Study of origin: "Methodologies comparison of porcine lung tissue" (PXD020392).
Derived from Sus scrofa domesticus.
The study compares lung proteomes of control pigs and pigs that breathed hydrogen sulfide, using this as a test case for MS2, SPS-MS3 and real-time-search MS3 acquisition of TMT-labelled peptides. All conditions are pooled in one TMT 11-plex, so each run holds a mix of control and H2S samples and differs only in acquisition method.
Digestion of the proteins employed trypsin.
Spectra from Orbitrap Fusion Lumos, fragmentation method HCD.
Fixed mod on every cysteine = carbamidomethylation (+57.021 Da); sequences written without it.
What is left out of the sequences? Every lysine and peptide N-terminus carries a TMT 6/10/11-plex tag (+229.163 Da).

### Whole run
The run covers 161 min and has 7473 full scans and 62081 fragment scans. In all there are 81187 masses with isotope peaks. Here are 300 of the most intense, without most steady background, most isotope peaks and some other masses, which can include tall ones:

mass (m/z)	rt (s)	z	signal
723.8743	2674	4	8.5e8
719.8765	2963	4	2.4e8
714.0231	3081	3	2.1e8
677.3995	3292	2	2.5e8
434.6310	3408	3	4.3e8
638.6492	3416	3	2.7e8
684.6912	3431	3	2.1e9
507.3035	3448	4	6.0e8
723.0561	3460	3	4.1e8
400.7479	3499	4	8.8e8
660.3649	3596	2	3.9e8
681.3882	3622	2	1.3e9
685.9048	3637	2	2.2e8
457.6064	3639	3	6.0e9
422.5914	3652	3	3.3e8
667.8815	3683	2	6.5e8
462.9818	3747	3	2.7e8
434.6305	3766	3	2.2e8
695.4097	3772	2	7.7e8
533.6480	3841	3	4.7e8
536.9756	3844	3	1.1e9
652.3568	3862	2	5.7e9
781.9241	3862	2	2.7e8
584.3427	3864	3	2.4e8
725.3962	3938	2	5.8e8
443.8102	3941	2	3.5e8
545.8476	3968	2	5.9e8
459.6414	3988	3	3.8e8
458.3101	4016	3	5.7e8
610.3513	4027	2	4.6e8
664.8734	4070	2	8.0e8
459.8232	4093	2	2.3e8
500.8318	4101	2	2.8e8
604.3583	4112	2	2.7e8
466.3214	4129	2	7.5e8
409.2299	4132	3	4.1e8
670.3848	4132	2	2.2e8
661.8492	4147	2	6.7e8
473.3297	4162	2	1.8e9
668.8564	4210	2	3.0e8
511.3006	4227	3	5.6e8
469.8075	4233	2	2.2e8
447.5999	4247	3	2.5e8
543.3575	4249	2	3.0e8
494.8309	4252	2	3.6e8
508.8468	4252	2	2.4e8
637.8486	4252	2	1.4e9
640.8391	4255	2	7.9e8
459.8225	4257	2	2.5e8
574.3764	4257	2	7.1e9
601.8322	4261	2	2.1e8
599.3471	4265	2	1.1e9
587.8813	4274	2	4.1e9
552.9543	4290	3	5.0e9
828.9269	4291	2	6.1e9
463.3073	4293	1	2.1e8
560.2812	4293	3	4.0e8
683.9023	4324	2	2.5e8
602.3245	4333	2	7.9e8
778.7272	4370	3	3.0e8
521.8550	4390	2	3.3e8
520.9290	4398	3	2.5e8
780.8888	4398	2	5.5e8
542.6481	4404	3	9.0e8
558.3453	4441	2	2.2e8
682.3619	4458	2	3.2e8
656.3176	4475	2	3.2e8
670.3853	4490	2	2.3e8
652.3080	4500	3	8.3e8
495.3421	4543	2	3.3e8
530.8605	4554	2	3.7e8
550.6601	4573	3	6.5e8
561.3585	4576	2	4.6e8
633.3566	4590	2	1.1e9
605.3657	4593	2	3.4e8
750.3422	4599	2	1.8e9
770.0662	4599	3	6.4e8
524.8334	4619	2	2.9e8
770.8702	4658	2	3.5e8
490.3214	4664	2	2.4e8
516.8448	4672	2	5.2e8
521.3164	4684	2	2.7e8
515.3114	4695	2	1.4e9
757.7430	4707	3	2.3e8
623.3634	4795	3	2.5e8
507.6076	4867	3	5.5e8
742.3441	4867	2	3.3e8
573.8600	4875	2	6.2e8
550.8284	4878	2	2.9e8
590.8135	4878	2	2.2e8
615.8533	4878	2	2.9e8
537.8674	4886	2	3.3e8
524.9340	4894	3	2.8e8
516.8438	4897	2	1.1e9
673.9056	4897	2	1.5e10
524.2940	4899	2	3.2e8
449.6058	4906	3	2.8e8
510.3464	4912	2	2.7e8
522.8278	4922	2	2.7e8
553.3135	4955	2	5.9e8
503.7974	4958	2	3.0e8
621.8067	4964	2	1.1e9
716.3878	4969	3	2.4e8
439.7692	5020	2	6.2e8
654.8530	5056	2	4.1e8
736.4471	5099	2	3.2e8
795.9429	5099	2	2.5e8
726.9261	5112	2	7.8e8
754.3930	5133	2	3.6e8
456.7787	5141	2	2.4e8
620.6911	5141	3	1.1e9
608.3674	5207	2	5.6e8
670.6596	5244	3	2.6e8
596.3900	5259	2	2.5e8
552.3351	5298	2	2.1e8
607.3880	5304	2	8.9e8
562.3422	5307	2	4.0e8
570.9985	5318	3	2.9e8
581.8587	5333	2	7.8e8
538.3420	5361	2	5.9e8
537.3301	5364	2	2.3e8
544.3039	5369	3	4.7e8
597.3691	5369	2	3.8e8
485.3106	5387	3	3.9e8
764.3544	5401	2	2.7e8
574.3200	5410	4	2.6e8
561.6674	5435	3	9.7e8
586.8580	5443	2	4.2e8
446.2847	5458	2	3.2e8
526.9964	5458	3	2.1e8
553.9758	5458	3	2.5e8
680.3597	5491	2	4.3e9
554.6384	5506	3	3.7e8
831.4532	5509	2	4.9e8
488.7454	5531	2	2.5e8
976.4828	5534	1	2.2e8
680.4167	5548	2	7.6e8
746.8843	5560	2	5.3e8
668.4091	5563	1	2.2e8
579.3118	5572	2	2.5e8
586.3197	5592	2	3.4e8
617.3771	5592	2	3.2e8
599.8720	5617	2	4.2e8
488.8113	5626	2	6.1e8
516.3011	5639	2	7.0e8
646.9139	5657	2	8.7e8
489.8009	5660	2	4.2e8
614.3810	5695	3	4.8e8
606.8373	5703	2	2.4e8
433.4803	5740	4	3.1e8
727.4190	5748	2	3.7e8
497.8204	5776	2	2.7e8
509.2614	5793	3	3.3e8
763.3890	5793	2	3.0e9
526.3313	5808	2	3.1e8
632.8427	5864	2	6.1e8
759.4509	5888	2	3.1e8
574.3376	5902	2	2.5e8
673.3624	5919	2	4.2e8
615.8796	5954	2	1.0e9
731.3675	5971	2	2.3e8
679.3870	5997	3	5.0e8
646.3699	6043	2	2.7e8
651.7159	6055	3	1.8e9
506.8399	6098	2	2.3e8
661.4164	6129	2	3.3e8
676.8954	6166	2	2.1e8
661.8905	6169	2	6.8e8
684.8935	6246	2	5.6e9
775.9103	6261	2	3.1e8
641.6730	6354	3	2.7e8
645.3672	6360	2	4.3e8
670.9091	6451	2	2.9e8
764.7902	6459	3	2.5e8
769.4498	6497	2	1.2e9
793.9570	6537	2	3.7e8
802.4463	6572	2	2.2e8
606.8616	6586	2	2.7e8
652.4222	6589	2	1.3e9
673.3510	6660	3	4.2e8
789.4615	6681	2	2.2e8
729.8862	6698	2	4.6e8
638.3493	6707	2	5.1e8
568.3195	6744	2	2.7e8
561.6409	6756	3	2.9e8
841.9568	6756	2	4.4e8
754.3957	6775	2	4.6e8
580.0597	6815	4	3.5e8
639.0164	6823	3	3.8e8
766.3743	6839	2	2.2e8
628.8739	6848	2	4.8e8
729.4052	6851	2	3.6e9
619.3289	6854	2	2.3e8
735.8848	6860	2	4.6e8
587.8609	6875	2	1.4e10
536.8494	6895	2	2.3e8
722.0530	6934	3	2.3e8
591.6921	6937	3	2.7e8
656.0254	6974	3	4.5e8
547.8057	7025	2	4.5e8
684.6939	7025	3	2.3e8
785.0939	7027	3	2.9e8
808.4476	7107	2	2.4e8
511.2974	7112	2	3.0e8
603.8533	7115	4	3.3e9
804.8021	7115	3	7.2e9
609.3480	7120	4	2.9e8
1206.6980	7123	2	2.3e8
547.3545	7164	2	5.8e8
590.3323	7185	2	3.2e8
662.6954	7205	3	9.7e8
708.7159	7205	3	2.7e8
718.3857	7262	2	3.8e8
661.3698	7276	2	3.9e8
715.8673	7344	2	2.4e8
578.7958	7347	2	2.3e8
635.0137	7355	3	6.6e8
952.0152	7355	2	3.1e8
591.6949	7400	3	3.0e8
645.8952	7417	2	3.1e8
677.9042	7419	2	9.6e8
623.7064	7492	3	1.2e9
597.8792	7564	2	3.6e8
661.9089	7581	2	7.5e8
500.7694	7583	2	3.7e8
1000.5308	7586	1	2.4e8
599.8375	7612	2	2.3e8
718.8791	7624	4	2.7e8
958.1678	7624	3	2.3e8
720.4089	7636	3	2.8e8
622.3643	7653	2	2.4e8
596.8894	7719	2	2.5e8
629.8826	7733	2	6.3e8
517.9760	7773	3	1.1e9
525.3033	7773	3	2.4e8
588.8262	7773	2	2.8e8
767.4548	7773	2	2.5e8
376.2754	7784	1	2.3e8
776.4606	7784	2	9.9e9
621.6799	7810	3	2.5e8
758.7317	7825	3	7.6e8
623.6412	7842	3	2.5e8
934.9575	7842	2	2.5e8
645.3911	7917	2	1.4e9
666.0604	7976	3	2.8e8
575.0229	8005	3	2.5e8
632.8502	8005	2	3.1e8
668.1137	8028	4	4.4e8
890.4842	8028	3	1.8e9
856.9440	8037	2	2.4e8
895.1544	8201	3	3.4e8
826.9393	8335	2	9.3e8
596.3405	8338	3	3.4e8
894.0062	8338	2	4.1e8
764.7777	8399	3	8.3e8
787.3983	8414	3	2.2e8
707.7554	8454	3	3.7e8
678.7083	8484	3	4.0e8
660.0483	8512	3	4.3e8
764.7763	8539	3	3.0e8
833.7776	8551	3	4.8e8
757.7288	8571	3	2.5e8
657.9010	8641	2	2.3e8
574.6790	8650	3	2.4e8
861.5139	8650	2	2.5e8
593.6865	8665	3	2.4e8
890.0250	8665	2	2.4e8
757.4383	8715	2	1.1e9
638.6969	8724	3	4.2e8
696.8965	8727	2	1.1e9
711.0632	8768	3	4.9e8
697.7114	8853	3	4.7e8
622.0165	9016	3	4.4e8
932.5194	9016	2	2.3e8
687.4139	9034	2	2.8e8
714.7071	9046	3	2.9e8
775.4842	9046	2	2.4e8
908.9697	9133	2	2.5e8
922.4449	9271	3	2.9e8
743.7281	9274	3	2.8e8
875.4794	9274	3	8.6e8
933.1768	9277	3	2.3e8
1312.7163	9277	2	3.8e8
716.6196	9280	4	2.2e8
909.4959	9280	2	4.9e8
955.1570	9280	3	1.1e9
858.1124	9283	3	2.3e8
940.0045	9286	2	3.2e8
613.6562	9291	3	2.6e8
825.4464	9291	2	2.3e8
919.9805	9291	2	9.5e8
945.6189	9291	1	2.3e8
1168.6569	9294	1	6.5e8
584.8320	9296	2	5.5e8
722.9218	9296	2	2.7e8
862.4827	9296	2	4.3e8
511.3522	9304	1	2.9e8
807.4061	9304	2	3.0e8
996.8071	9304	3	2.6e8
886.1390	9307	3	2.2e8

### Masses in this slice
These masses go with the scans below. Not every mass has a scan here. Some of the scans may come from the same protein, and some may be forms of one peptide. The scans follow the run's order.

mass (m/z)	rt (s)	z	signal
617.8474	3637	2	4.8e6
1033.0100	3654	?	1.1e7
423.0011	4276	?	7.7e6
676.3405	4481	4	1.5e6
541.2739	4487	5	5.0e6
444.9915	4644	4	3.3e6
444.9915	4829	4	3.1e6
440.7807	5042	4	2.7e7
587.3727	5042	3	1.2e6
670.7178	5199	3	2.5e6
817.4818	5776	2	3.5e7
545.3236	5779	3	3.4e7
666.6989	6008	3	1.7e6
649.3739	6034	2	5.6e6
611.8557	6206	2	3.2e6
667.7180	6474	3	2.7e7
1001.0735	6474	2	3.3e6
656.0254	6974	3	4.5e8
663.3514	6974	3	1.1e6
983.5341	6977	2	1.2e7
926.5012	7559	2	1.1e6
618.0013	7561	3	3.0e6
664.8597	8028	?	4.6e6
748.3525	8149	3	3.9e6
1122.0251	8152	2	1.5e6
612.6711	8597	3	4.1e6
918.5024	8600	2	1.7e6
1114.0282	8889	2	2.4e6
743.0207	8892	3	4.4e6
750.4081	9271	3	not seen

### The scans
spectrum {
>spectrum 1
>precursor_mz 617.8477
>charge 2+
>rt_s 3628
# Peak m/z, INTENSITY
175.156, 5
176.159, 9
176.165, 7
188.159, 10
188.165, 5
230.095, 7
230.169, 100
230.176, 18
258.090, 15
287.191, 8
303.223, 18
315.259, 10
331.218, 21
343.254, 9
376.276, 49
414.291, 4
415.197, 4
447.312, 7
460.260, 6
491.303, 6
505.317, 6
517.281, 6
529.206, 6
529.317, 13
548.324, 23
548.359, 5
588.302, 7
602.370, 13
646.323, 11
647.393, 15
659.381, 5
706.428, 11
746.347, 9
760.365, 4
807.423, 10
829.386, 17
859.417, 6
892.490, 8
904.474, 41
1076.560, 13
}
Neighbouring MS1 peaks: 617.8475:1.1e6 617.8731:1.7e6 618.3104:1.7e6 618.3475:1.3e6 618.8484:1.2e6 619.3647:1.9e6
Peak identities: 376.276 = y1 | 491.303 = y2 | 548.324 = y3 | 647.393 = y4 | 807.423 = y5 | 904.474 = y6 | 331.218 = b1 | 588.302 = b3 | 859.417 = b6 | 303.223 = a1 | 529.206 = PCVGD internal | 230.169 = cleaved tag
Top hit: TPCVGDK
Confidence: 99%
Runners-up: n/a
Protein: Aggrecan core protein (ACAN, Q29011)

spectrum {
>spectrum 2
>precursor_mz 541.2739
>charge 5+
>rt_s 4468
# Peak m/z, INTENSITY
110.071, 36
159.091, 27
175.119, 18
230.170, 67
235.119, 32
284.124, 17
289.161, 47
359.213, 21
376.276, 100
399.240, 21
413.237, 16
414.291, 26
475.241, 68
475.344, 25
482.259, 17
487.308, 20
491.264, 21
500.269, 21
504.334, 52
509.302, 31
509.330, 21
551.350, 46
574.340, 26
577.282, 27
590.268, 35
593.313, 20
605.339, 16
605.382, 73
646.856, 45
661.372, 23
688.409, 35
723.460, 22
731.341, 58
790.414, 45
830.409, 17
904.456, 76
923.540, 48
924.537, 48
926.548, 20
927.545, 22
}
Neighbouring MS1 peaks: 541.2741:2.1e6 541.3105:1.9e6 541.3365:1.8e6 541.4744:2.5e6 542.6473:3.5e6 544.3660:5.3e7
Peak identities: 175.119 = y1 | 289.161 = y3 | 475.241 = y4 | 590.268 = y5 | 414.291 = b2 | 551.350 = b3 | 688.409 = b4 | 413.237 = b5^2 | 500.269 = b7^2 | 605.339 = b9^2 | 491.264 = b7-18^2 | 646.856 = b10-18^2 | 284.124 = PAD internal | 110.071 = H immonium | 159.091 = W immonium | 230.170 = cleaved tag
Top hit: LAHHHSSPLTPHSPADPTDWGGR
Confidence: 90%
Runners-up: n/a
Protein: Vinexin (A0A8D1D6N6)

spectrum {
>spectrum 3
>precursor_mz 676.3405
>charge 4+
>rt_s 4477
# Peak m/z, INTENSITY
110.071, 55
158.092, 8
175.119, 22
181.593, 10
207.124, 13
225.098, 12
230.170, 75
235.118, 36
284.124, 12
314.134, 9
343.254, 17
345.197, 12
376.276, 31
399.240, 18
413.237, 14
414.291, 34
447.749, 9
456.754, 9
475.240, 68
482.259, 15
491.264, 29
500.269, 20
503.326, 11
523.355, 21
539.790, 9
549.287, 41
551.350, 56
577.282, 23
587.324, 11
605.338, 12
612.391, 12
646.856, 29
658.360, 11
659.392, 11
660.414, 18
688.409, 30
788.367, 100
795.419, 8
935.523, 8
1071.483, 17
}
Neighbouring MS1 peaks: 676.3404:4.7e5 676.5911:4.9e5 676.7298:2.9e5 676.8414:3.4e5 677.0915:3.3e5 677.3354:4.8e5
The same neutral mass as scan 2, in a different charge state and at about the same time. Recurring here: scan 2's b2, b3, b4, b5^2, b7^2, b9^2, y1 and y4.
Peak identities: 175.119 = y1 | 475.240 = y4 | 788.367 = y7 | 1071.483 = y10 | 343.254 = b1 | 414.291 = b2 | 551.350 = b3 | 688.409 = b4 | 413.237 = b5^2 | 456.754 = b6^2 | 500.269 = b7^2 | 605.338 = b9^2 | 158.092 = y1-17 | 447.749 = b6-18^2 | 491.264 = b7-18^2 | 539.790 = b8-18^2 | 646.856 = b10-18^2 | 523.355 = a3 | 660.414 = a4 | 207.124 = PH-28 internal | 225.098 = HS internal | 235.118 = PH internal | 284.124 = PAD internal | 314.134 = DPT internal | 110.071 = H immonium | 230.170 = cleaved tag
Top hit: LAHHHSSPLTPHSPADPTDWGGR
Confidence: 99%
Runners-up: n/a
Protein: Vinexin (A0A8D1D6N6)

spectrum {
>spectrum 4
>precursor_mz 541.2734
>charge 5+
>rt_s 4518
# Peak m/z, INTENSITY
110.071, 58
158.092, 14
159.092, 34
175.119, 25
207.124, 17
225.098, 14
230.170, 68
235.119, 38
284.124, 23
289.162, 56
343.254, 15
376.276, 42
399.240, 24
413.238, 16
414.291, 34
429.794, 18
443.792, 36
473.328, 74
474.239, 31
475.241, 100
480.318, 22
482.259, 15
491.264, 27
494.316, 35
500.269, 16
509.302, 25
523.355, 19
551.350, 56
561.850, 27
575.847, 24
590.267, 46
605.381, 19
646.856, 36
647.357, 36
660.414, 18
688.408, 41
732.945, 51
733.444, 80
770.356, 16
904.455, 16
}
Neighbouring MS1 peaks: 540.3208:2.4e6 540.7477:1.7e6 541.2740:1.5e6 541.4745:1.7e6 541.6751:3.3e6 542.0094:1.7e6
The same neutral mass as scan 3, at another charge. Shared peaks include scan 3's b1, b2, b3, b4, b5^2, b7^2, y1 and y4.
Peak identities: 175.119 = y1 | 289.162 = y3 | 475.241 = y4 | 590.267 = y5 | 343.254 = b1 | 414.291 = b2 | 551.350 = b3 | 688.408 = b4 | 413.238 = b5^2 | 500.269 = b7^2 | 158.092 = y1-17 | 770.356 = y7-18 | 491.264 = b7-18^2 | 646.856 = b10-18^2 | 523.355 = a3 | 660.414 = a4 | 207.124 = PH-28 internal | 225.098 = HS internal | 235.119 = PH internal | 284.124 = PAD internal | 110.071 = H immonium | 159.092 = W immonium | 230.170 = cleaved tag | 647.357 = b10-18^2 isotope
Top hit: LAHHHSSPLTPHSPADPTDWGGR
Confidence: 90%
Runners-up: n/a
Protein: Vinexin (A0A8D1D6N6)

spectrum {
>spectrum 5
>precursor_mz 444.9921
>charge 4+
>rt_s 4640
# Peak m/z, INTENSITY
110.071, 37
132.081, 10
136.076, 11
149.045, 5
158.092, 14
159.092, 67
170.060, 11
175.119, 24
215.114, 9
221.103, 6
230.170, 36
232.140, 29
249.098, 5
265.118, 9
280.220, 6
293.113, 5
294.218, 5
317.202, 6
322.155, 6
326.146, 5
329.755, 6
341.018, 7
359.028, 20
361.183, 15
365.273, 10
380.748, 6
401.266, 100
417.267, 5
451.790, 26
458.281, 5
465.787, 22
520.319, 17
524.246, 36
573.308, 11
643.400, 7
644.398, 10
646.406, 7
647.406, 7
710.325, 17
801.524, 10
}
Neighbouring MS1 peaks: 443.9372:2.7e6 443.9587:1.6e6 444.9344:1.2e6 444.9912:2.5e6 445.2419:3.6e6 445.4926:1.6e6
Peak identities: 175.119 = y1 | 232.140 = y2 | 361.183 = y3 | 524.246 = y4 | 710.325 = y5 | 326.146 = y7^3 | 294.218 = b1^2 | 801.524 = b3 | 401.266 = b3^2 | 465.787 = b4^2 | 158.092 = y1-17 | 215.114 = y2-17 | 265.118 = YE-28 internal | 293.113 = YE internal | 110.071 = H immonium | 136.076 = Y immonium | 159.092 = W immonium | 230.170 = cleaved tag
Top hit: KVN(+0.98)EHWYEGR
Confidence: 98%
Runners-up: n/a
Protein: Vinexin (A0A8D1D6N6)

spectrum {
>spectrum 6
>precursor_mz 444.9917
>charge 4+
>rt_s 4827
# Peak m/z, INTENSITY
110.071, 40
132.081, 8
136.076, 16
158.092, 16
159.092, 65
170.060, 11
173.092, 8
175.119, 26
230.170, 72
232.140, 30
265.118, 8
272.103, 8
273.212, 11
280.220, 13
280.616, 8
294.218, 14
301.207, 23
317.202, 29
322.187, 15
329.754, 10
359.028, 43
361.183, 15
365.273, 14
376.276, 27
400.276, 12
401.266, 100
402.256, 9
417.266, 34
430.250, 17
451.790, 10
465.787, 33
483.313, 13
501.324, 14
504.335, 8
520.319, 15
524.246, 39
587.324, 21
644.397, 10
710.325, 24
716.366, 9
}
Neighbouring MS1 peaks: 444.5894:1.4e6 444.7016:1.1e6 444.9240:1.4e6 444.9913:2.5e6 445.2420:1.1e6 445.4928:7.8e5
Same precursor as scan 5, but 3 min later. The peaks in common include scan 5's b1^2, b3^2, b4^2, y1, y2, y3, y4 and y5.
Peak identities: 175.119 = y1 | 232.140 = y2 | 361.183 = y3 | 524.246 = y4 | 710.325 = y5 | 294.218 = b1^2 | 401.266 = b3^2 | 465.787 = b4^2 | 158.092 = y1-17 | 110.071 = H immonium | 136.076 = Y immonium | 159.092 = W immonium | 230.170 = cleaved tag
Top hit: KVN(+0.98)EHWYEGR
Confidence: 98%
Runners-up: n/a
Protein: Vinexin (A0A8D1D6N6)

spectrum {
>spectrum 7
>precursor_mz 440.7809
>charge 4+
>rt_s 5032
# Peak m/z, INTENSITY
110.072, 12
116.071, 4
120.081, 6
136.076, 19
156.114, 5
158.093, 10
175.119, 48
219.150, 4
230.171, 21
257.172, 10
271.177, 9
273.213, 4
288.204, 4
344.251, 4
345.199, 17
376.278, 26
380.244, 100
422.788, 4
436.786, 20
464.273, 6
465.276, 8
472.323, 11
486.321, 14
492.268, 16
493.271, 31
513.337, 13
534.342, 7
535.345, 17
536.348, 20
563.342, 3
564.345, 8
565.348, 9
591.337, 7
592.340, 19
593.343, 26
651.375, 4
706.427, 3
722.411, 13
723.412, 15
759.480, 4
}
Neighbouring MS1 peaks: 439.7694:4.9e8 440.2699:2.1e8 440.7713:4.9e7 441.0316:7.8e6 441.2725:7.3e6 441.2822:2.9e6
Peak identities: 376.278 = y1 | 513.337 = y2 | 257.172 = y2^2 | 759.480 = b3 | 380.244 = b3^2 | 436.786 = b4^2 | 486.321 = b5^2 | 110.072 = H immonium | 136.076 = Y immonium | 230.171 = cleaved tag
Top hit: KGDIVYIHK
Confidence: 99%
Runners-up: n/a
Protein: Vinexin (A0A8D1D6N6)

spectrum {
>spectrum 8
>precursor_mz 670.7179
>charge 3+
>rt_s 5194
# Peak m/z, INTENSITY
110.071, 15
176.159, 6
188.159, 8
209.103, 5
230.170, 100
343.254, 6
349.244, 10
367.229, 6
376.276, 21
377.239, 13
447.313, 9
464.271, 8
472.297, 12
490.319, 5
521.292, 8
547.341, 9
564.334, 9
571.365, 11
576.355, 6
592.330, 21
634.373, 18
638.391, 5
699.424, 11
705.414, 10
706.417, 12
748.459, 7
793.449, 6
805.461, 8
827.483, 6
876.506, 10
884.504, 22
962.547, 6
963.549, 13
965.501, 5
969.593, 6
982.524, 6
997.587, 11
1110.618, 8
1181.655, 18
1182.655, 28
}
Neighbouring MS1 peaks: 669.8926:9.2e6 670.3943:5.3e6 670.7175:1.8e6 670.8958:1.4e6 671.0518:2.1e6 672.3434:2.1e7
Peak identities: 376.276 = y1 | 447.313 = y2 | 576.355 = y3 | 805.461 = y5 | 876.506 = y6 | 592.330 = y9^2 | 343.254 = b1 | 472.297 = b2 | 571.365 = b3 | 699.424 = b4 | 827.483 = b5 | 884.504 = b6 | 997.587 = b7 | 969.593 = a7 | 110.071 = H immonium | 230.170 = cleaved tag
Top hit: LEVQQGLHATQEAK
Confidence: 99%
Runners-up: n/a
Protein: Plasmalemma vesicle associated protein (PLVAP, A0A8D0TX56)
Probable second peptide in the scan: FSGAISGNK (2+, m/z 669.89): 464.271 = b2 | 490.319 = y2 | 521.292 = b3 | 547.341 = y3 | 634.373 = y4 | 705.414 = b5 | 962.547 = y8

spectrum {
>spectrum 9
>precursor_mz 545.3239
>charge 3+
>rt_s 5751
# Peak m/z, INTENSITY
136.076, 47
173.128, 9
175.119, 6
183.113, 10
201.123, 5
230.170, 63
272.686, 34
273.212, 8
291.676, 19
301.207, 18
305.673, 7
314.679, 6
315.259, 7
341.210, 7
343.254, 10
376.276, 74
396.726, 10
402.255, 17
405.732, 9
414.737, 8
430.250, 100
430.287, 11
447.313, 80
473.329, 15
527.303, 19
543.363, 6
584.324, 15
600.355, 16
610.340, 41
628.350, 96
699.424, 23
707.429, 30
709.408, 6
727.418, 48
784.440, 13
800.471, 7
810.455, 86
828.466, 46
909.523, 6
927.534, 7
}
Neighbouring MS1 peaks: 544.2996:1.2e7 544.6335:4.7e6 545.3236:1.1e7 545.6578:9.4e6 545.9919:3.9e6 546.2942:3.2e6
Peak identities: 376.276 = y1 | 447.313 = y2 | 272.686 = y3^2 | 707.429 = y4 | 301.207 = b1 | 430.250 = b2 | 527.303 = b3 | 628.350 = b4 | 727.418 = b5 | 828.466 = b6 | 927.534 = b7 | 430.287 = y2-17 | 610.340 = b4-18 | 709.408 = b5-18 | 810.455 = b6-18 | 909.523 = b7-18 | 273.212 = a1 | 402.255 = a2 | 600.355 = a4 | 699.424 = a5 | 800.471 = a6 | 173.128 = TV-28 internal | 183.113 = TV-18 internal | 201.123 = TV internal | 136.076 = Y immonium | 230.170 = cleaved tag
Top hit: AEPTVTVYPAK
Confidence: 99%
Runners-up: n/a
Protein: HLA class II histocompatibility antigen, DRB1-4 beta chain isoform X2 (A0A480VMH3)

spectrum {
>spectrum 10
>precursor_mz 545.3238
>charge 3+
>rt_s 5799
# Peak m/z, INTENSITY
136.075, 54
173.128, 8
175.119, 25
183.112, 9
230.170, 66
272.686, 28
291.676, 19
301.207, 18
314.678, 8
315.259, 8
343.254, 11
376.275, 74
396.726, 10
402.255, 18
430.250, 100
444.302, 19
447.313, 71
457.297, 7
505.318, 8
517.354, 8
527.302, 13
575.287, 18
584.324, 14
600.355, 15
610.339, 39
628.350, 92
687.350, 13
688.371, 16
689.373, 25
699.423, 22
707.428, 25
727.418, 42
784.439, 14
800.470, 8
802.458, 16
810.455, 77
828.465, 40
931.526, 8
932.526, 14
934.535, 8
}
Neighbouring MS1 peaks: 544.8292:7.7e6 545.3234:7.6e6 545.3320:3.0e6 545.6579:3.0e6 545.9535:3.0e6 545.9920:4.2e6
The same precursor as scan 9. The peaks in common include scan 9's b3, b4, b5, b6, y1, y2, y3^2 and y4.
Peak identities: 376.275 = y1 | 447.313 = y2 | 272.686 = y3^2 | 707.428 = y4 | 301.207 = b1 | 430.250 = b2 | 527.302 = b3 | 628.350 = b4 | 727.418 = b5 | 828.465 = b6 | 610.339 = b4-18 | 810.455 = b6-18 | 402.255 = a2 | 600.355 = a4 | 699.423 = a5 | 800.470 = a6 | 136.075 = Y immonium | 230.170 = cleaved tag
Top hit: AEPTVTVYPAK
Confidence: 99%
Runners-up: n/a
Protein: HLA class II histocompatibility antigen, DRB1-4 beta chain isoform X2 (A0A480VMH3)

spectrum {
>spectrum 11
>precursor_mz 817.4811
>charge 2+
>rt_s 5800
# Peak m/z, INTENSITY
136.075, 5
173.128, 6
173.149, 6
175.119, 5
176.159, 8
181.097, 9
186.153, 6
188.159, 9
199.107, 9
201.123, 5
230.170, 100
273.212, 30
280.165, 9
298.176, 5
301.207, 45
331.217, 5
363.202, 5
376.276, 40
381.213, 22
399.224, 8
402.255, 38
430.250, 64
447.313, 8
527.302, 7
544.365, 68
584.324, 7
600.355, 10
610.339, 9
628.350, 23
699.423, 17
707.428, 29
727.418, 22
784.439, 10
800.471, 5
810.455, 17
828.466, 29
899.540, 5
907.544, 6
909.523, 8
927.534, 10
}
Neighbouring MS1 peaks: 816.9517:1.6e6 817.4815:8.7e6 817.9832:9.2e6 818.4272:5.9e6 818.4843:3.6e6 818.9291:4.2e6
The same neutral mass as scan 10, at another charge and at about the same time. The peaks in common include that scan's b2, b3, b4, b5, b6, y1, y2 and y4.
Peak identities: 376.276 = y1 | 447.313 = y2 | 544.365 = y3 | 707.428 = y4 | 907.544 = y6 | 301.207 = b1 | 430.250 = b2 | 527.302 = b3 | 628.350 = b4 | 727.418 = b5 | 828.466 = b6 | 927.534 = b7 | 610.339 = b4-18 | 810.455 = b6-18 | 909.523 = b7-18 | 273.212 = a1 | 402.255 = a2 | 600.355 = a4 | 699.423 = a5 | 800.471 = a6 | 899.540 = a7 | 173.128 = TV-28 internal | 181.097 = PT-18 internal | 199.107 = PT internal | 201.123 = TV internal | 280.165 = PTV-18 internal | 298.176 = PTV internal | 399.224 = PTVT internal | 136.075 = Y immonium | 230.170 = cleaved tag
Top hit: AEPTVTVYPAK
Confidence: 99%
Runners-up: n/a
Protein: HLA class II histocompatibility antigen, DRB1-4 beta chain isoform X2 (A0A480VMH3)

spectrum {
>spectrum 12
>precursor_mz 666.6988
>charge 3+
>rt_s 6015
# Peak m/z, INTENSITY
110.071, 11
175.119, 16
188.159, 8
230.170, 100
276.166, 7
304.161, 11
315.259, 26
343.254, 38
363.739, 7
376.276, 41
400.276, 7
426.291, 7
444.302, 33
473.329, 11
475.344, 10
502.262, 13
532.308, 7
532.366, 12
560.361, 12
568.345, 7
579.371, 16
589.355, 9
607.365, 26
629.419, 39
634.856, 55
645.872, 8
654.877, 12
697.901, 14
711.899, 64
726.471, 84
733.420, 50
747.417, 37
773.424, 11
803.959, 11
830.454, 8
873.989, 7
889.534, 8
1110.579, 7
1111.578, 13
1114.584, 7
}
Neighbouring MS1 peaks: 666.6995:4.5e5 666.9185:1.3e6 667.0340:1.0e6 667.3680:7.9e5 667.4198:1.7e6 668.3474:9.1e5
Peak identities: 343.254 = b1 | 654.877 = b10^2 | 711.899 = b11^2 | 747.417 = b12^2 | 803.959 = b13^2 | 645.872 = b10-18^2 | 873.989 = b15-18^2 | 315.259 = a1 | 230.170 = cleaved tag
Top hit: ILESQRPPASNAIASASG
Confidence: 90%
Runners-up: n/a
Protein: Plasmalemma vesicle associated protein (PLVAP, A0A8D0TX56)
Probable second peptide in the scan: ITYPPGVK (2+, m/z 666.92): 376.276 = y1 | 444.302 = b2 | 475.344 = y2 | 532.366 = y3 | 607.365 = b3 | 629.419 = y4 | 726.471 = y5 | 889.534 = y6

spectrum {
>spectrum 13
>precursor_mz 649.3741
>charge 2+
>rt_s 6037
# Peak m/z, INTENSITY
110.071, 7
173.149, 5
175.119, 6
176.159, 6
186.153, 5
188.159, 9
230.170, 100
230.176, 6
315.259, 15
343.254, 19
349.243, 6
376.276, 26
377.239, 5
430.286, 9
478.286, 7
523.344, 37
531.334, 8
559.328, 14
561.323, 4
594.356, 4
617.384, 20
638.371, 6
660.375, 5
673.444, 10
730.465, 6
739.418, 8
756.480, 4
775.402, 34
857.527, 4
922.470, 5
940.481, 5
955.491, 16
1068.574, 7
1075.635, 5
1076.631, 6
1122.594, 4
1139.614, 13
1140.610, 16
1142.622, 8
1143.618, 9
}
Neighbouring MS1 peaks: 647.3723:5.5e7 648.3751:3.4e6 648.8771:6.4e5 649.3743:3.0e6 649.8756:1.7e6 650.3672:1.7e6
Peak identities: 376.276 = y1 | 523.344 = y2 | 638.371 = y3 | 739.418 = y4 | 955.491 = y6 | 343.254 = b1 | 430.286 = b2 | 559.328 = b3 | 660.375 = b4 | 775.402 = b5 | 922.470 = b6 | 315.259 = a1 | 531.334 = a3 | 230.170 = cleaved tag
Top hit: LSETDFK
Confidence: 99%
Runners-up: n/a
Protein: Pre-mRNA-splicing regulator WTAP (WTAP, A0A8D0URC2)

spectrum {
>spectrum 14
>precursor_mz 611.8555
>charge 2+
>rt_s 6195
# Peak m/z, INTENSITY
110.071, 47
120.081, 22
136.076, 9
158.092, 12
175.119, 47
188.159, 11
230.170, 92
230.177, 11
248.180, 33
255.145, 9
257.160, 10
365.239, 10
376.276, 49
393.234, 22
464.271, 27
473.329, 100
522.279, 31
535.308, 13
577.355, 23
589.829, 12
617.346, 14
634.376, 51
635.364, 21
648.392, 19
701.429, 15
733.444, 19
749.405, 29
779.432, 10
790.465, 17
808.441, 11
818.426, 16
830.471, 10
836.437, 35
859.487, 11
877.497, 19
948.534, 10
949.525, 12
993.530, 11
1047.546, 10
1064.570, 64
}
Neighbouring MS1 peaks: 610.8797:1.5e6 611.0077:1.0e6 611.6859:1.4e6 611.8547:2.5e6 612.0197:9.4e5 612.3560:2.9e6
Peak identities: 175.119 = y1 | 701.429 = y6 | 830.471 = y7 | 393.234 = b1 | 522.279 = b2 | 635.364 = b3 | 749.405 = b4 | 836.437 = b5 | 949.525 = b6 | 158.092 = y1-17 | 257.160 = y2-17 | 617.346 = b3-18 | 818.426 = b5-18 | 365.239 = a1 | 808.441 = a5 | 136.076 = Y immonium | 230.170 = cleaved tag
Top hit: YEINSLVR
Confidence: 99%
Runners-up: n/a
Protein: Aggrecan core protein (ACAN, Q29011)

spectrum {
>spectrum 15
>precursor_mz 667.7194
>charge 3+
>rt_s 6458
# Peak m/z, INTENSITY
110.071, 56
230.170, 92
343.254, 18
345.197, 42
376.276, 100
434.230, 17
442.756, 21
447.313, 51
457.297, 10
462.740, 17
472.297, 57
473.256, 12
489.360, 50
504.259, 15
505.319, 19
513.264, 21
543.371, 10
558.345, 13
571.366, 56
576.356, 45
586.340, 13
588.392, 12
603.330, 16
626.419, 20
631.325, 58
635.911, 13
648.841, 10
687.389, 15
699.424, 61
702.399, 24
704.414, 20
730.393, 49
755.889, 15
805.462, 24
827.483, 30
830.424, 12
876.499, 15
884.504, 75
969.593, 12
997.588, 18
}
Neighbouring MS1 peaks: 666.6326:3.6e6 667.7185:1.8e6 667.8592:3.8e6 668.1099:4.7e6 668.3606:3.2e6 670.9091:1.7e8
Peak identities: 376.276 = y1 | 447.313 = y2 | 576.356 = y3 | 704.414 = y4 | 805.462 = y5 | 876.499 = y6 | 343.254 = b1 | 472.297 = b2 | 571.366 = b3 | 699.424 = b4 | 827.483 = b5 | 884.504 = b6 | 997.588 = b7 | 558.345 = y3-18 | 687.389 = y4-17 | 543.371 = a3 | 969.593 = a7 | 230.170 = cleaved tag
Top hit: LEVQQGLQATQEAK
Confidence: 99%
Runners-up: n/a
Protein: a variant or close relative of Plasmalemma vesicle associated protein (PLVAP, A0A8D0TX56)

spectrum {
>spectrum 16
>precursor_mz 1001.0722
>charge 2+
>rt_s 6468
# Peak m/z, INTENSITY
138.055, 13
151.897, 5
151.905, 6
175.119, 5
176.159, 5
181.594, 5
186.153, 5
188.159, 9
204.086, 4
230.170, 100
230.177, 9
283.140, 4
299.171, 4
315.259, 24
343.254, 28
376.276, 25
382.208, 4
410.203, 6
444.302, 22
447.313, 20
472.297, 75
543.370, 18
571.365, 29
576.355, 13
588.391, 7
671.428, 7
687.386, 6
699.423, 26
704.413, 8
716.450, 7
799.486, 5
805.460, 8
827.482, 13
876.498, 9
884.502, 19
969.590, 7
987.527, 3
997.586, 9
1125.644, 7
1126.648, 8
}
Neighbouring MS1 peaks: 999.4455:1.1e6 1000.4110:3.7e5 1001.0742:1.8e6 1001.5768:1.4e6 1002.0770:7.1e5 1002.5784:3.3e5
The same neutral mass as scan 15, in a different charge state and at about the same time. The peaks in common include that scan's b6, b7, y1, y2, y3, y4, y5 and y6.
Peak identities: 376.276 = y1 | 447.313 = y2 | 576.355 = y3 | 704.413 = y4 | 805.460 = y5 | 876.498 = y6 | 343.254 = b1 | 472.297 = b2 | 571.365 = b3 | 699.423 = b4 | 827.482 = b5 | 884.502 = b6 | 997.586 = b7 | 1125.644 = b8 | 687.386 = y4-17 | 987.527 = y7-17 | 315.259 = a1 | 444.302 = a2 | 543.370 = a3 | 671.428 = a4 | 799.486 = a5 | 969.590 = a7 | 299.171 = QGL internal | 230.170 = cleaved tag | 1126.648 = b8 isotope
Top hit: LEVQQGLQATQEAK
Confidence: 99%
Runners-up: n/a
Protein: a variant or close relative of Plasmalemma vesicle associated protein (PLVAP, A0A8D0TX56)

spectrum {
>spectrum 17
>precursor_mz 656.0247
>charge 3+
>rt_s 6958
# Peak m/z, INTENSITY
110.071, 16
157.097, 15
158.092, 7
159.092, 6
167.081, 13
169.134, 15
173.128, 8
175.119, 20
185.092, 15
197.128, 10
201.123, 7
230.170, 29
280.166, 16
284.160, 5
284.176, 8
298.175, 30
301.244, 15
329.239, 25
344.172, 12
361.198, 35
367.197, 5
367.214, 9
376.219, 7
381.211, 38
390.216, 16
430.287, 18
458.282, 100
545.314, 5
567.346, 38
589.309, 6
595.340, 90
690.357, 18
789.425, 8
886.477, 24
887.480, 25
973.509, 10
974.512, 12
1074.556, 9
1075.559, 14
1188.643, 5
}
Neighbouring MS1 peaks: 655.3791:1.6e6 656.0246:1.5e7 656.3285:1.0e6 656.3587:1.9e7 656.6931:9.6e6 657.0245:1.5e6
Peak identities: 175.119 = y1 | 361.198 = y2 | 589.309 = y4 | 690.357 = y5 | 789.425 = y6 | 886.477 = y7 | 973.509 = y8 | 1074.556 = y9 | 329.239 = b1 | 458.282 = b2 | 595.340 = b3 | 298.175 = b3^2 | 390.216 = b5^2 | 158.092 = y1-17 | 344.172 = y2-17 | 381.211 = b5-18^2 | 887.480 = b14-18^2 | 301.244 = a1 | 430.287 = a2 | 567.346 = a3 | 157.097 = PS-28 internal | 167.081 = PS-18 internal | 169.134 = PV-28 internal | 173.128 = SL-28 internal | 185.092 = PS internal | 197.128 = PV internal | 201.123 = SL internal | 284.160 = SPV internal | 110.071 = H immonium | 159.092 = W immonium | 230.170 = cleaved tag
Top hit: VEHPSLTSPVTVEWR
Confidence: 99%
Runners-up: n/a
Protein: HLA class II histocompatibility antigen, DRB1-4 beta chain isoform X2 (A0A480VMH3)

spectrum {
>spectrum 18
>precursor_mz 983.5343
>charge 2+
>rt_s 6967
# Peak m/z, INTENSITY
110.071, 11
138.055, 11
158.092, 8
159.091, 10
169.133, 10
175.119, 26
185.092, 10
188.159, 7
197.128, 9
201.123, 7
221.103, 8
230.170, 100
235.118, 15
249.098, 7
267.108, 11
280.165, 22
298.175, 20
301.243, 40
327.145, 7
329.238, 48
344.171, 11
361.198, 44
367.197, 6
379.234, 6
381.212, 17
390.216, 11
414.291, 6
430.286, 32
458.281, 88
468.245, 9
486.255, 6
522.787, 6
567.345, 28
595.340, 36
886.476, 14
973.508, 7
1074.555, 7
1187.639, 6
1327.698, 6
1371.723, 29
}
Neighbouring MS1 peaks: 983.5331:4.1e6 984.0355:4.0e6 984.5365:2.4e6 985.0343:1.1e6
The same neutral mass as scan 17, in a different charge state and at about the same time. The peaks in common include that scan's b1, b2, b3, y1, y2, y7, y8 and y9.
Peak identities: 175.119 = y1 | 361.198 = y2 | 886.476 = y7 | 973.508 = y8 | 1074.555 = y9 | 1187.639 = y10 | 1371.723 = y12 | 329.238 = b1 | 458.281 = b2 | 595.340 = b3 | 158.092 = y1-17 | 344.171 = y2-17 | 301.243 = a1 | 430.286 = a2 | 567.345 = a3 | 169.133 = PV-28 internal | 185.092 = PS internal | 197.128 = PV internal | 201.123 = SL internal | 235.118 = HP internal | 249.098 = EH-18 internal | 267.108 = EH internal | 280.165 = PSL-18 internal | 298.175 = PSL internal | 486.255 = PSLTS internal | 110.071 = H immonium | 159.091 = W immonium | 230.170 = cleaved tag
Top hit: VEHPSLTSPVTVEWR
Confidence: 99%
Runners-up: n/a
Protein: HLA class II histocompatibility antigen, DRB1-4 beta chain isoform X2 (A0A480VMH3)

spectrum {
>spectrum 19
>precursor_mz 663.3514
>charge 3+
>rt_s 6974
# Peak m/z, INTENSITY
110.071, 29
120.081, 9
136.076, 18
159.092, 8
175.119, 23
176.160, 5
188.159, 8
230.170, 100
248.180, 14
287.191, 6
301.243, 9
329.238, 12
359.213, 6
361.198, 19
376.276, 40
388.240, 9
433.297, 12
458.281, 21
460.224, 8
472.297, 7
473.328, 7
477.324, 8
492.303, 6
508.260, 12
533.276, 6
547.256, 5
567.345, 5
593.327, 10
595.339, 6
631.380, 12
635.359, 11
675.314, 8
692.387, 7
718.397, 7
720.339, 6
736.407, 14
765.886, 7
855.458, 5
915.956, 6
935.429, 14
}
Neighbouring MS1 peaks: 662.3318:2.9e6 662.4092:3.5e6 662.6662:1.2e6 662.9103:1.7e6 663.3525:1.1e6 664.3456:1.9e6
Peak identities: -
Top hit: unassigned

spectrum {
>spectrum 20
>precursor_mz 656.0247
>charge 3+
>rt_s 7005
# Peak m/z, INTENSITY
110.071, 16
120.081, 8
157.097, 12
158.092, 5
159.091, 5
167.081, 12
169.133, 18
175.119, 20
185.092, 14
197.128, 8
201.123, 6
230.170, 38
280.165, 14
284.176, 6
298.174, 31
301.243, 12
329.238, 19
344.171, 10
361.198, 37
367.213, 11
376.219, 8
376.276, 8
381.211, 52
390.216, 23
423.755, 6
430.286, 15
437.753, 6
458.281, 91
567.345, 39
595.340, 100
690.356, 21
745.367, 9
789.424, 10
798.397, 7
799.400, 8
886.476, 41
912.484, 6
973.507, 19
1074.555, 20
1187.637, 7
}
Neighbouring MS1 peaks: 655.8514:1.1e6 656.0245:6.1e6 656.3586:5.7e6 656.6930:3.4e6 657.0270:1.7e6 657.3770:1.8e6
The same precursor as scan 17. The peaks in common include that scan's b5^2, y1, y2, y5, y6, y7, y8 and y9.
Peak identities: 175.119 = y1 | 361.198 = y2 | 690.356 = y5 | 789.424 = y6 | 886.476 = y7 | 973.507 = y8 | 1074.555 = y9 | 1187.637 = y10 | 329.238 = b1 | 458.281 = b2 | 595.340 = b3 | 298.174 = b3^2 | 390.216 = b5^2 | 158.092 = y1-17 | 344.171 = y2-17 | 381.211 = b5-18^2 | 437.753 = b6-18^2 | 301.243 = a1 | 430.286 = a2 | 567.345 = a3 | 157.097 = PS-28 internal | 167.081 = PS-18 internal | 169.133 = PV-28 internal | 185.092 = PS internal | 197.128 = PV internal | 201.123 = SL internal | 110.071 = H immonium | 159.091 = W immonium | 230.170 = cleaved tag
Top hit: VEHPSLTSPVTVEWR
Confidence: 99%
Runners-up: n/a
Protein: HLA class II histocompatibility antigen, DRB1-4 beta chain isoform X2 (A0A480VMH3)

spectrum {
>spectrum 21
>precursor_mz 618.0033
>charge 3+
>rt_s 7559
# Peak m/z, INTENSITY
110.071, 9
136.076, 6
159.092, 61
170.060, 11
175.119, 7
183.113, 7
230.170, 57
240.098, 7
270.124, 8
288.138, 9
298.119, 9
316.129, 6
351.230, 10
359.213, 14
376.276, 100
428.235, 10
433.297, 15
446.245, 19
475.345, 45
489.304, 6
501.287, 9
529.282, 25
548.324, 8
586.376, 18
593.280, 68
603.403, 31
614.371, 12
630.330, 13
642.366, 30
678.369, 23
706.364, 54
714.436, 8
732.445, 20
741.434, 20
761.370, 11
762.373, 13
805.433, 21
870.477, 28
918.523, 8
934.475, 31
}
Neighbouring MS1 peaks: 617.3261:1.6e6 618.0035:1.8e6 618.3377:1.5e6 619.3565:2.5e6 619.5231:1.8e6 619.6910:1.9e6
Peak identities: 376.276 = y1 | 475.345 = y2 | 603.403 = y3 | 732.445 = y4 | 918.523 = y5 | 359.213 = b1 | 446.245 = b2 | 593.280 = b3 | 706.364 = b4 | 805.433 = b5 | 934.475 = b6 | 586.376 = y3-17 | 714.436 = y4-18 | 428.235 = b2-18 | 529.282 = b3-64 | 642.366 = b4-64 | 741.434 = b5-64 | 870.477 = b6-64 | 678.369 = a4 | 298.119 = EW-18 internal | 316.129 = EW internal | 159.092 = W immonium | 230.170 = cleaved tag
Top hit: ESM(+15.99)LVEWEQVK
Confidence: 99%
Runners-up: n/a
Protein: Nuclear pore complex protein Nup93 (NUP93, A0A8D0LY85)

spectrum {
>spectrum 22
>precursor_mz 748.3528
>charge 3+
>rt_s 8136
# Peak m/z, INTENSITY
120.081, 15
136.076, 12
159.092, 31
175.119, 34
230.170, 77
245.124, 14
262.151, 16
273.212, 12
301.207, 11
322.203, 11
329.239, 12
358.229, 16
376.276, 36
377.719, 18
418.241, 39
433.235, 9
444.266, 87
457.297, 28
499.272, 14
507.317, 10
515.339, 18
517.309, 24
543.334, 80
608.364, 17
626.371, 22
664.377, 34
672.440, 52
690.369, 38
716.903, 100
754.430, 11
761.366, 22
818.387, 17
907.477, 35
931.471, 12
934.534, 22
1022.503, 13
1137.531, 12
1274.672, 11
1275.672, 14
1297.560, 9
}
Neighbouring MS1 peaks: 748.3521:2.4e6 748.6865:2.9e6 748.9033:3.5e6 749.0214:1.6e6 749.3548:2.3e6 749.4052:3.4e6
Peak identities: 175.119 = y1 | 262.151 = y2 | 418.241 = y4 | 517.309 = y5 | 664.377 = y6 | 907.477 = y8 | 1022.503 = y9 | 1137.531 = y10 | 1297.560 = y11 | 329.239 = b1 | 444.266 = b2 | 543.334 = b3 | 690.369 = b4 | 245.124 = y2-17 | 626.371 = b4-64 | 754.430 = b5-64 | 515.339 = a3 | 120.081 = F immonium | 159.092 = W immonium | 230.170 = cleaved tag
Top hit: VDVM(+15.99)QQCDDGWFVGVSR
Confidence: 99%
Runners-up: n/a
Protein: Vinexin (A0A8D1D6N6)

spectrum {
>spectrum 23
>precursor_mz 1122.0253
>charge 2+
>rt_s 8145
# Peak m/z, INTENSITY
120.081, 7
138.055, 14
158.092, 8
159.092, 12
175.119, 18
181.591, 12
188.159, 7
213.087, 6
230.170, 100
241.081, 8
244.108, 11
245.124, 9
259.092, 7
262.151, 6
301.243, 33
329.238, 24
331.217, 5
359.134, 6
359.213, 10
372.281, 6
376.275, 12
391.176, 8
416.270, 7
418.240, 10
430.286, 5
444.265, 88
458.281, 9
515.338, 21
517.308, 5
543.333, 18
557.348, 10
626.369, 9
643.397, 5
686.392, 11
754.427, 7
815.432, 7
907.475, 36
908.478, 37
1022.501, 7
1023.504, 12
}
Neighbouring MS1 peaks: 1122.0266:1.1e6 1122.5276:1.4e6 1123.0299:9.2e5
The same neutral mass as scan 22, at another charge and at about the same time. Recurring here: scan 22's b2, b3, y1, y2, y4, y5, y8 and y9.
Peak identities: 175.119 = y1 | 262.151 = y2 | 418.240 = y4 | 517.308 = y5 | 907.475 = y8 | 1022.501 = y9 | 329.238 = b1 | 444.265 = b2 | 543.333 = b3 | 158.092 = y1-17 | 245.124 = y2-17 | 626.369 = b4-64 | 754.427 = b5-64 | 301.243 = a1 | 416.270 = a2 | 515.338 = a3 | 244.108 = GW internal | 359.134 = DGW internal | 391.176 = GWF internal | 120.081 = F immonium | 159.092 = W immonium | 230.170 = cleaved tag | 908.478 = y8 isotope
Top hit: VDVM(+15.99)QQCDDGWFVGVSR
Confidence: 99%
Runners-up: n/a
Protein: Vinexin (A0A8D1D6N6)

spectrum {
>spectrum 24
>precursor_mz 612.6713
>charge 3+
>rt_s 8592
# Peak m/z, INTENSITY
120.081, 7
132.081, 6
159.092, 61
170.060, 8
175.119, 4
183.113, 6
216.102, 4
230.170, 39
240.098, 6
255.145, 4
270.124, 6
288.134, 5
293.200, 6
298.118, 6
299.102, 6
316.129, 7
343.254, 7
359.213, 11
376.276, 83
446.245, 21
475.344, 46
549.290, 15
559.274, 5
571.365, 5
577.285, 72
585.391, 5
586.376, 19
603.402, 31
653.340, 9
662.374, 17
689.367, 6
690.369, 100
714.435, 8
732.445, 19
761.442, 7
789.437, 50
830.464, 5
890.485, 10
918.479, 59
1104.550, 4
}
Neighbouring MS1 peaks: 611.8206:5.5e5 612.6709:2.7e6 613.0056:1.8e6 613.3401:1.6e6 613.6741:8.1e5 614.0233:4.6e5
Compared with scan 21, this peptide measures about 16.00 Da lighter. Shared peaks include that scan's b1, b2, y1, y2, y3 and y4. Moved by the same mass: that scan's b3 to 577.285, b4 to 690.369, b5 to 789.437, b6 to 918.479.
Peak identities: 376.276 = y1 | 475.344 = y2 | 603.402 = y3 | 732.445 = y4 | 359.213 = b1 | 446.245 = b2 | 577.285 = b3 | 690.369 = b4 | 789.437 = b5 | 918.479 = b6 | 1104.550 = b7 | 585.391 = y3-18 | 586.376 = y3-17 | 714.435 = y4-18 | 559.274 = b3-18 | 549.290 = a3 | 662.374 = a4 | 761.442 = a5 | 890.485 = a6 | 288.134 = EW-28 internal | 298.118 = EW-18 internal | 316.129 = EW internal | 159.092 = W immonium | 230.170 = cleaved tag
Top hit: ESMLVEWEQVK
Confidence: 99%
Runners-up: n/a
Protein: Nuclear pore complex protein Nup93 (NUP93, A0A8D0LY85)

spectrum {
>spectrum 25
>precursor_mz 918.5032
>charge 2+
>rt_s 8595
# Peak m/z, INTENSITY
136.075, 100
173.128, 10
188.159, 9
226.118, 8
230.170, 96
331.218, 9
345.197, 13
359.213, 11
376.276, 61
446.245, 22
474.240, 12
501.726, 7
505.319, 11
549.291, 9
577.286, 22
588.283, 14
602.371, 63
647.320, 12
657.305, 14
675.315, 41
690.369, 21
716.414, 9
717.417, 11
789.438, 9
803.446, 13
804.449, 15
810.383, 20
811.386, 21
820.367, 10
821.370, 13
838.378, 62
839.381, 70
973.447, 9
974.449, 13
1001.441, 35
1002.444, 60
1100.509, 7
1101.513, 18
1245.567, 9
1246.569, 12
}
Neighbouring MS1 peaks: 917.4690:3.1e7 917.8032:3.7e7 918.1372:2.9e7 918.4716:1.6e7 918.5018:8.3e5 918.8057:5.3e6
The same neutral mass as scan 24, in a different charge state and at about the same time. Shared peaks include scan 24's b1, b2, b3, b4, b5 and y1.
Peak identities: 376.276 = y1 | 359.213 = b1 | 446.245 = b2 | 577.286 = b3 | 690.369 = b4 | 789.438 = b5 | 331.218 = a1 | 549.291 = a3 | 230.170 = cleaved tag
Top hit: ESMLVEWEQVK
Confidence: 99%
Runners-up: n/a
Protein: Nuclear pore complex protein Nup93 (NUP93, A0A8D0LY85)
Probable second peptide in the scan: DENSYYVSGVGAYLTVSNPEK (3+, m/z 917.47): 474.240 = b2 | 505.319 = y2 | 588.283 = b3 | 602.371 = y3 | 675.315 = b4 | 716.414 = y4 | 803.446 = y5 | 838.378 = b5 | 1001.441 = b6 | 1100.509 = b7

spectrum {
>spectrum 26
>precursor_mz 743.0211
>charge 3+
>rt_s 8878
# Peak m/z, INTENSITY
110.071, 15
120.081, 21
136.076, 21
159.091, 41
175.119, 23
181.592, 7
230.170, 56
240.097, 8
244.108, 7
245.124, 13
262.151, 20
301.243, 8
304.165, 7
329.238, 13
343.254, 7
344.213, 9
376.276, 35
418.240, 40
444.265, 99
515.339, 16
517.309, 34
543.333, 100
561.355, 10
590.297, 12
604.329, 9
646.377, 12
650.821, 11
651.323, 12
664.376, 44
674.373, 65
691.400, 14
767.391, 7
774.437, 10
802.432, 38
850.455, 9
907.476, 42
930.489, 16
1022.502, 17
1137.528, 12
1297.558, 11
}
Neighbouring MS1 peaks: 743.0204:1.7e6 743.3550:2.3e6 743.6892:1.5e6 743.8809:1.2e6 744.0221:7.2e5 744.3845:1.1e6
Compared with scan 23, the neutral mass is about 15.99 Da lighter. Shared peaks include scan 23's b2, b3, y1, y2, y4, y5, y8 and y9.
Peak identities: 175.119 = y1 | 262.151 = y2 | 418.240 = y4 | 517.309 = y5 | 664.376 = y6 | 850.455 = y7 | 907.476 = y8 | 1022.502 = y9 | 1137.528 = y10 | 1297.558 = y11 | 329.238 = b1 | 444.265 = b2 | 543.333 = b3 | 674.373 = b4 | 802.432 = b5 | 930.489 = b6 | 245.124 = y2-17 | 301.243 = a1 | 515.339 = a3 | 646.377 = a4 | 774.437 = a5 | 244.108 = GW internal | 304.165 = FVG internal | 120.081 = F immonium | 159.091 = W immonium | 230.170 = cleaved tag
Top hit: VDVMQQCDDGWFVGVSR
Confidence: 99%
Runners-up: n/a
Protein: Vinexin (A0A8D1D6N6)

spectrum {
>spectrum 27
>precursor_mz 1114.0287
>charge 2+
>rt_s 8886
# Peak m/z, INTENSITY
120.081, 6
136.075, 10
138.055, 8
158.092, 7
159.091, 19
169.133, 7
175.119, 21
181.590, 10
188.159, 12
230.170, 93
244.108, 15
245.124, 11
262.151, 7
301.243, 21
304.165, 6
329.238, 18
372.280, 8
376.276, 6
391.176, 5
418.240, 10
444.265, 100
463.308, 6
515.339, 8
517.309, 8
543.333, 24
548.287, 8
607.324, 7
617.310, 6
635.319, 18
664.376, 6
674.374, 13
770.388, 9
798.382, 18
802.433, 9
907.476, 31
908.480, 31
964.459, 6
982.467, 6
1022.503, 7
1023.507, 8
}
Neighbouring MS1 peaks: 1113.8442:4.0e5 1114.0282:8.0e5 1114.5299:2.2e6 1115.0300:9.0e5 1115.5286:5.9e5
Same neutral mass as scan 26, in a different charge state and at about the same time. Recurring here: that scan's b5, y1, y2, y4, y5, y6, y8 and y9.
Peak identities: 175.119 = y1 | 262.151 = y2 | 418.240 = y4 | 517.309 = y5 | 664.376 = y6 | 907.476 = y8 | 1022.503 = y9 | 329.238 = b1 | 444.265 = b2 | 543.333 = b3 | 674.374 = b4 | 802.433 = b5 | 158.092 = y1-17 | 245.124 = y2-17 | 301.243 = a1 | 515.339 = a3 | 244.108 = GW internal | 304.165 = FVG internal | 391.176 = GWF internal | 120.081 = F immonium | 159.091 = W immonium | 230.170 = cleaved tag | 908.480 = y8 isotope | 1023.507 = y9 isotope
Top hit: VDVMQQCDDGWFVGVSR
Confidence: 99%
Runners-up: n/a
Protein: Vinexin (A0A8D1D6N6)

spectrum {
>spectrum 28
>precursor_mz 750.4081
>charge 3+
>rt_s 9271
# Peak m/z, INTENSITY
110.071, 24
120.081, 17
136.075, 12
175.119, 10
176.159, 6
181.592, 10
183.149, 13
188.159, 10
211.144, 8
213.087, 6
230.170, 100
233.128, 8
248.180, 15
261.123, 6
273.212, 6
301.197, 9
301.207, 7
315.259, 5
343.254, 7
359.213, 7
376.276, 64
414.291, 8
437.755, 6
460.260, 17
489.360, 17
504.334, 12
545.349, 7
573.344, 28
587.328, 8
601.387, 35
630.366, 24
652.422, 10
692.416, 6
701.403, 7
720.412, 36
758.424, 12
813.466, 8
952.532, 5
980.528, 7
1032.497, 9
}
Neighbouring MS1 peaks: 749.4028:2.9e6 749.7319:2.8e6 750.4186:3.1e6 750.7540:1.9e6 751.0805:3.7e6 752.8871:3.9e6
Peak identities: 376.276 = y1 | 504.334 = y2 | 601.387 = y3 | 301.197 = y3^2 | 813.466 = y5 | 359.213 = b1 | 460.260 = b2 | 573.344 = b3 | 720.412 = b4 | 980.528 = b6 | 545.349 = a3 | 692.416 = a4 | 952.532 = a6 | 213.087 = PD internal | 233.128 = PY-28 internal | 261.123 = PY internal | 120.081 = F immonium | 136.075 = Y immonium | 230.170 = cleaved tag
Top hit: ETIFPYLEDVPDPQK
Confidence: 99%
Runners-up: n/a
Protein: CN hydrolase domain-containing protein (VNN2, A0A4X1V8P2)

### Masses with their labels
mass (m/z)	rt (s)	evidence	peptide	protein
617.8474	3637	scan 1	TPCVGDK	ACAN
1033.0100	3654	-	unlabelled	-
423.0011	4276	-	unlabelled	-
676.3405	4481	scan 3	LAHHHSSPLTPHSPADPTDWGGR	Vinexin (A0A8D1D6N6)
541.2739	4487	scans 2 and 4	LAHHHSSPLTPHSPADPTDWGGR	Vinexin (A0A8D1D6N6)
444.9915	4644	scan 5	KVN(+0.98)EHWYEGR	Vinexin (A0A8D1D6N6)
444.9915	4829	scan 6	KVN(+0.98)EHWYEGR	Vinexin (A0A8D1D6N6)
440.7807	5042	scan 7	KGDIVYIHK	Vinexin (A0A8D1D6N6)
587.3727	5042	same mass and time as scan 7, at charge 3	KGDIVYIHK	Vinexin (A0A8D1D6N6)
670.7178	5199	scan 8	LEVQQGLHATQEAK	PLVAP
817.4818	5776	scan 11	AEPTVTVYPAK	HLA class II histocompatibility antigen, DRB1-4 beta chain isoform X2 (A0A480VMH3)
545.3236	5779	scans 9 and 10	AEPTVTVYPAK	HLA class II histocompatibility antigen, DRB1-4 beta chain isoform X2 (A0A480VMH3)
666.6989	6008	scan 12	ILESQRPPASNAIASASG	PLVAP
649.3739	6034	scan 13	LSETDFK	WTAP
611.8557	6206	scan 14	YEINSLVR	ACAN
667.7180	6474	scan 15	LEVQQGLQATQEAK	a variant or close relative of PLVAP
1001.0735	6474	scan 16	LEVQQGLQATQEAK	a variant or close relative of PLVAP
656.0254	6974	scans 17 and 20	VEHPSLTSPVTVEWR	HLA class II histocompatibility antigen, DRB1-4 beta chain isoform X2 (A0A480VMH3)
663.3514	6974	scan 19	unlabelled	-
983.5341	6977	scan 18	VEHPSLTSPVTVEWR	HLA class II histocompatibility antigen, DRB1-4 beta chain isoform X2 (A0A480VMH3)
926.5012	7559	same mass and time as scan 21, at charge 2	ESM(+15.99)LVEWEQVK	NUP93
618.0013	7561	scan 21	ESM(+15.99)LVEWEQVK	NUP93
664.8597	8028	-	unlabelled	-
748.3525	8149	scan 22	VDVM(+15.99)QQCDDGWFVGVSR	Vinexin (A0A8D1D6N6)
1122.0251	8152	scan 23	VDVM(+15.99)QQCDDGWFVGVSR	Vinexin (A0A8D1D6N6)
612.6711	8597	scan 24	ESMLVEWEQVK	NUP93
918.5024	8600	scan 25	ESMLVEWEQVK	NUP93
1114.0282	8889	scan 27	VDVMQQCDDGWFVGVSR	Vinexin (A0A8D1D6N6)
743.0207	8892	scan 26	VDVMQQCDDGWFVGVSR	Vinexin (A0A8D1D6N6)
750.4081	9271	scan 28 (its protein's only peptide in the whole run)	ETIFPYLEDVPDPQK	VNN2 (rests on one peptide)

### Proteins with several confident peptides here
- Scans 1 and 14: 2 peptides of Aggrecan core protein (ACAN, Q29011). These scans cover residues 552-558 and 2370-2377 of its 2434 residues.
- Scans 2, 3, 4, 5, 6, 7, 22, 23, 26 and 27: 4 peptides of Vinexin (A0A8D1D6N6). These scans cover residues 410-418, 493-502, 545-567 and 645-661 of its 751 residues.
- Scans 8, 12, 15 and 16: 3 peptides of Plasmalemma vesicle associated protein (PLVAP, A0A8D0TX56) or of its close relatives.
- Scans 9, 10, 11, 17, 18 and 20: 2 peptides of HLA class II histocompatibility antigen, DRB1-4 beta chain isoform X2 (A0A480VMH3). These scans cover residues 124-134 and 204-218 of its 266 residues.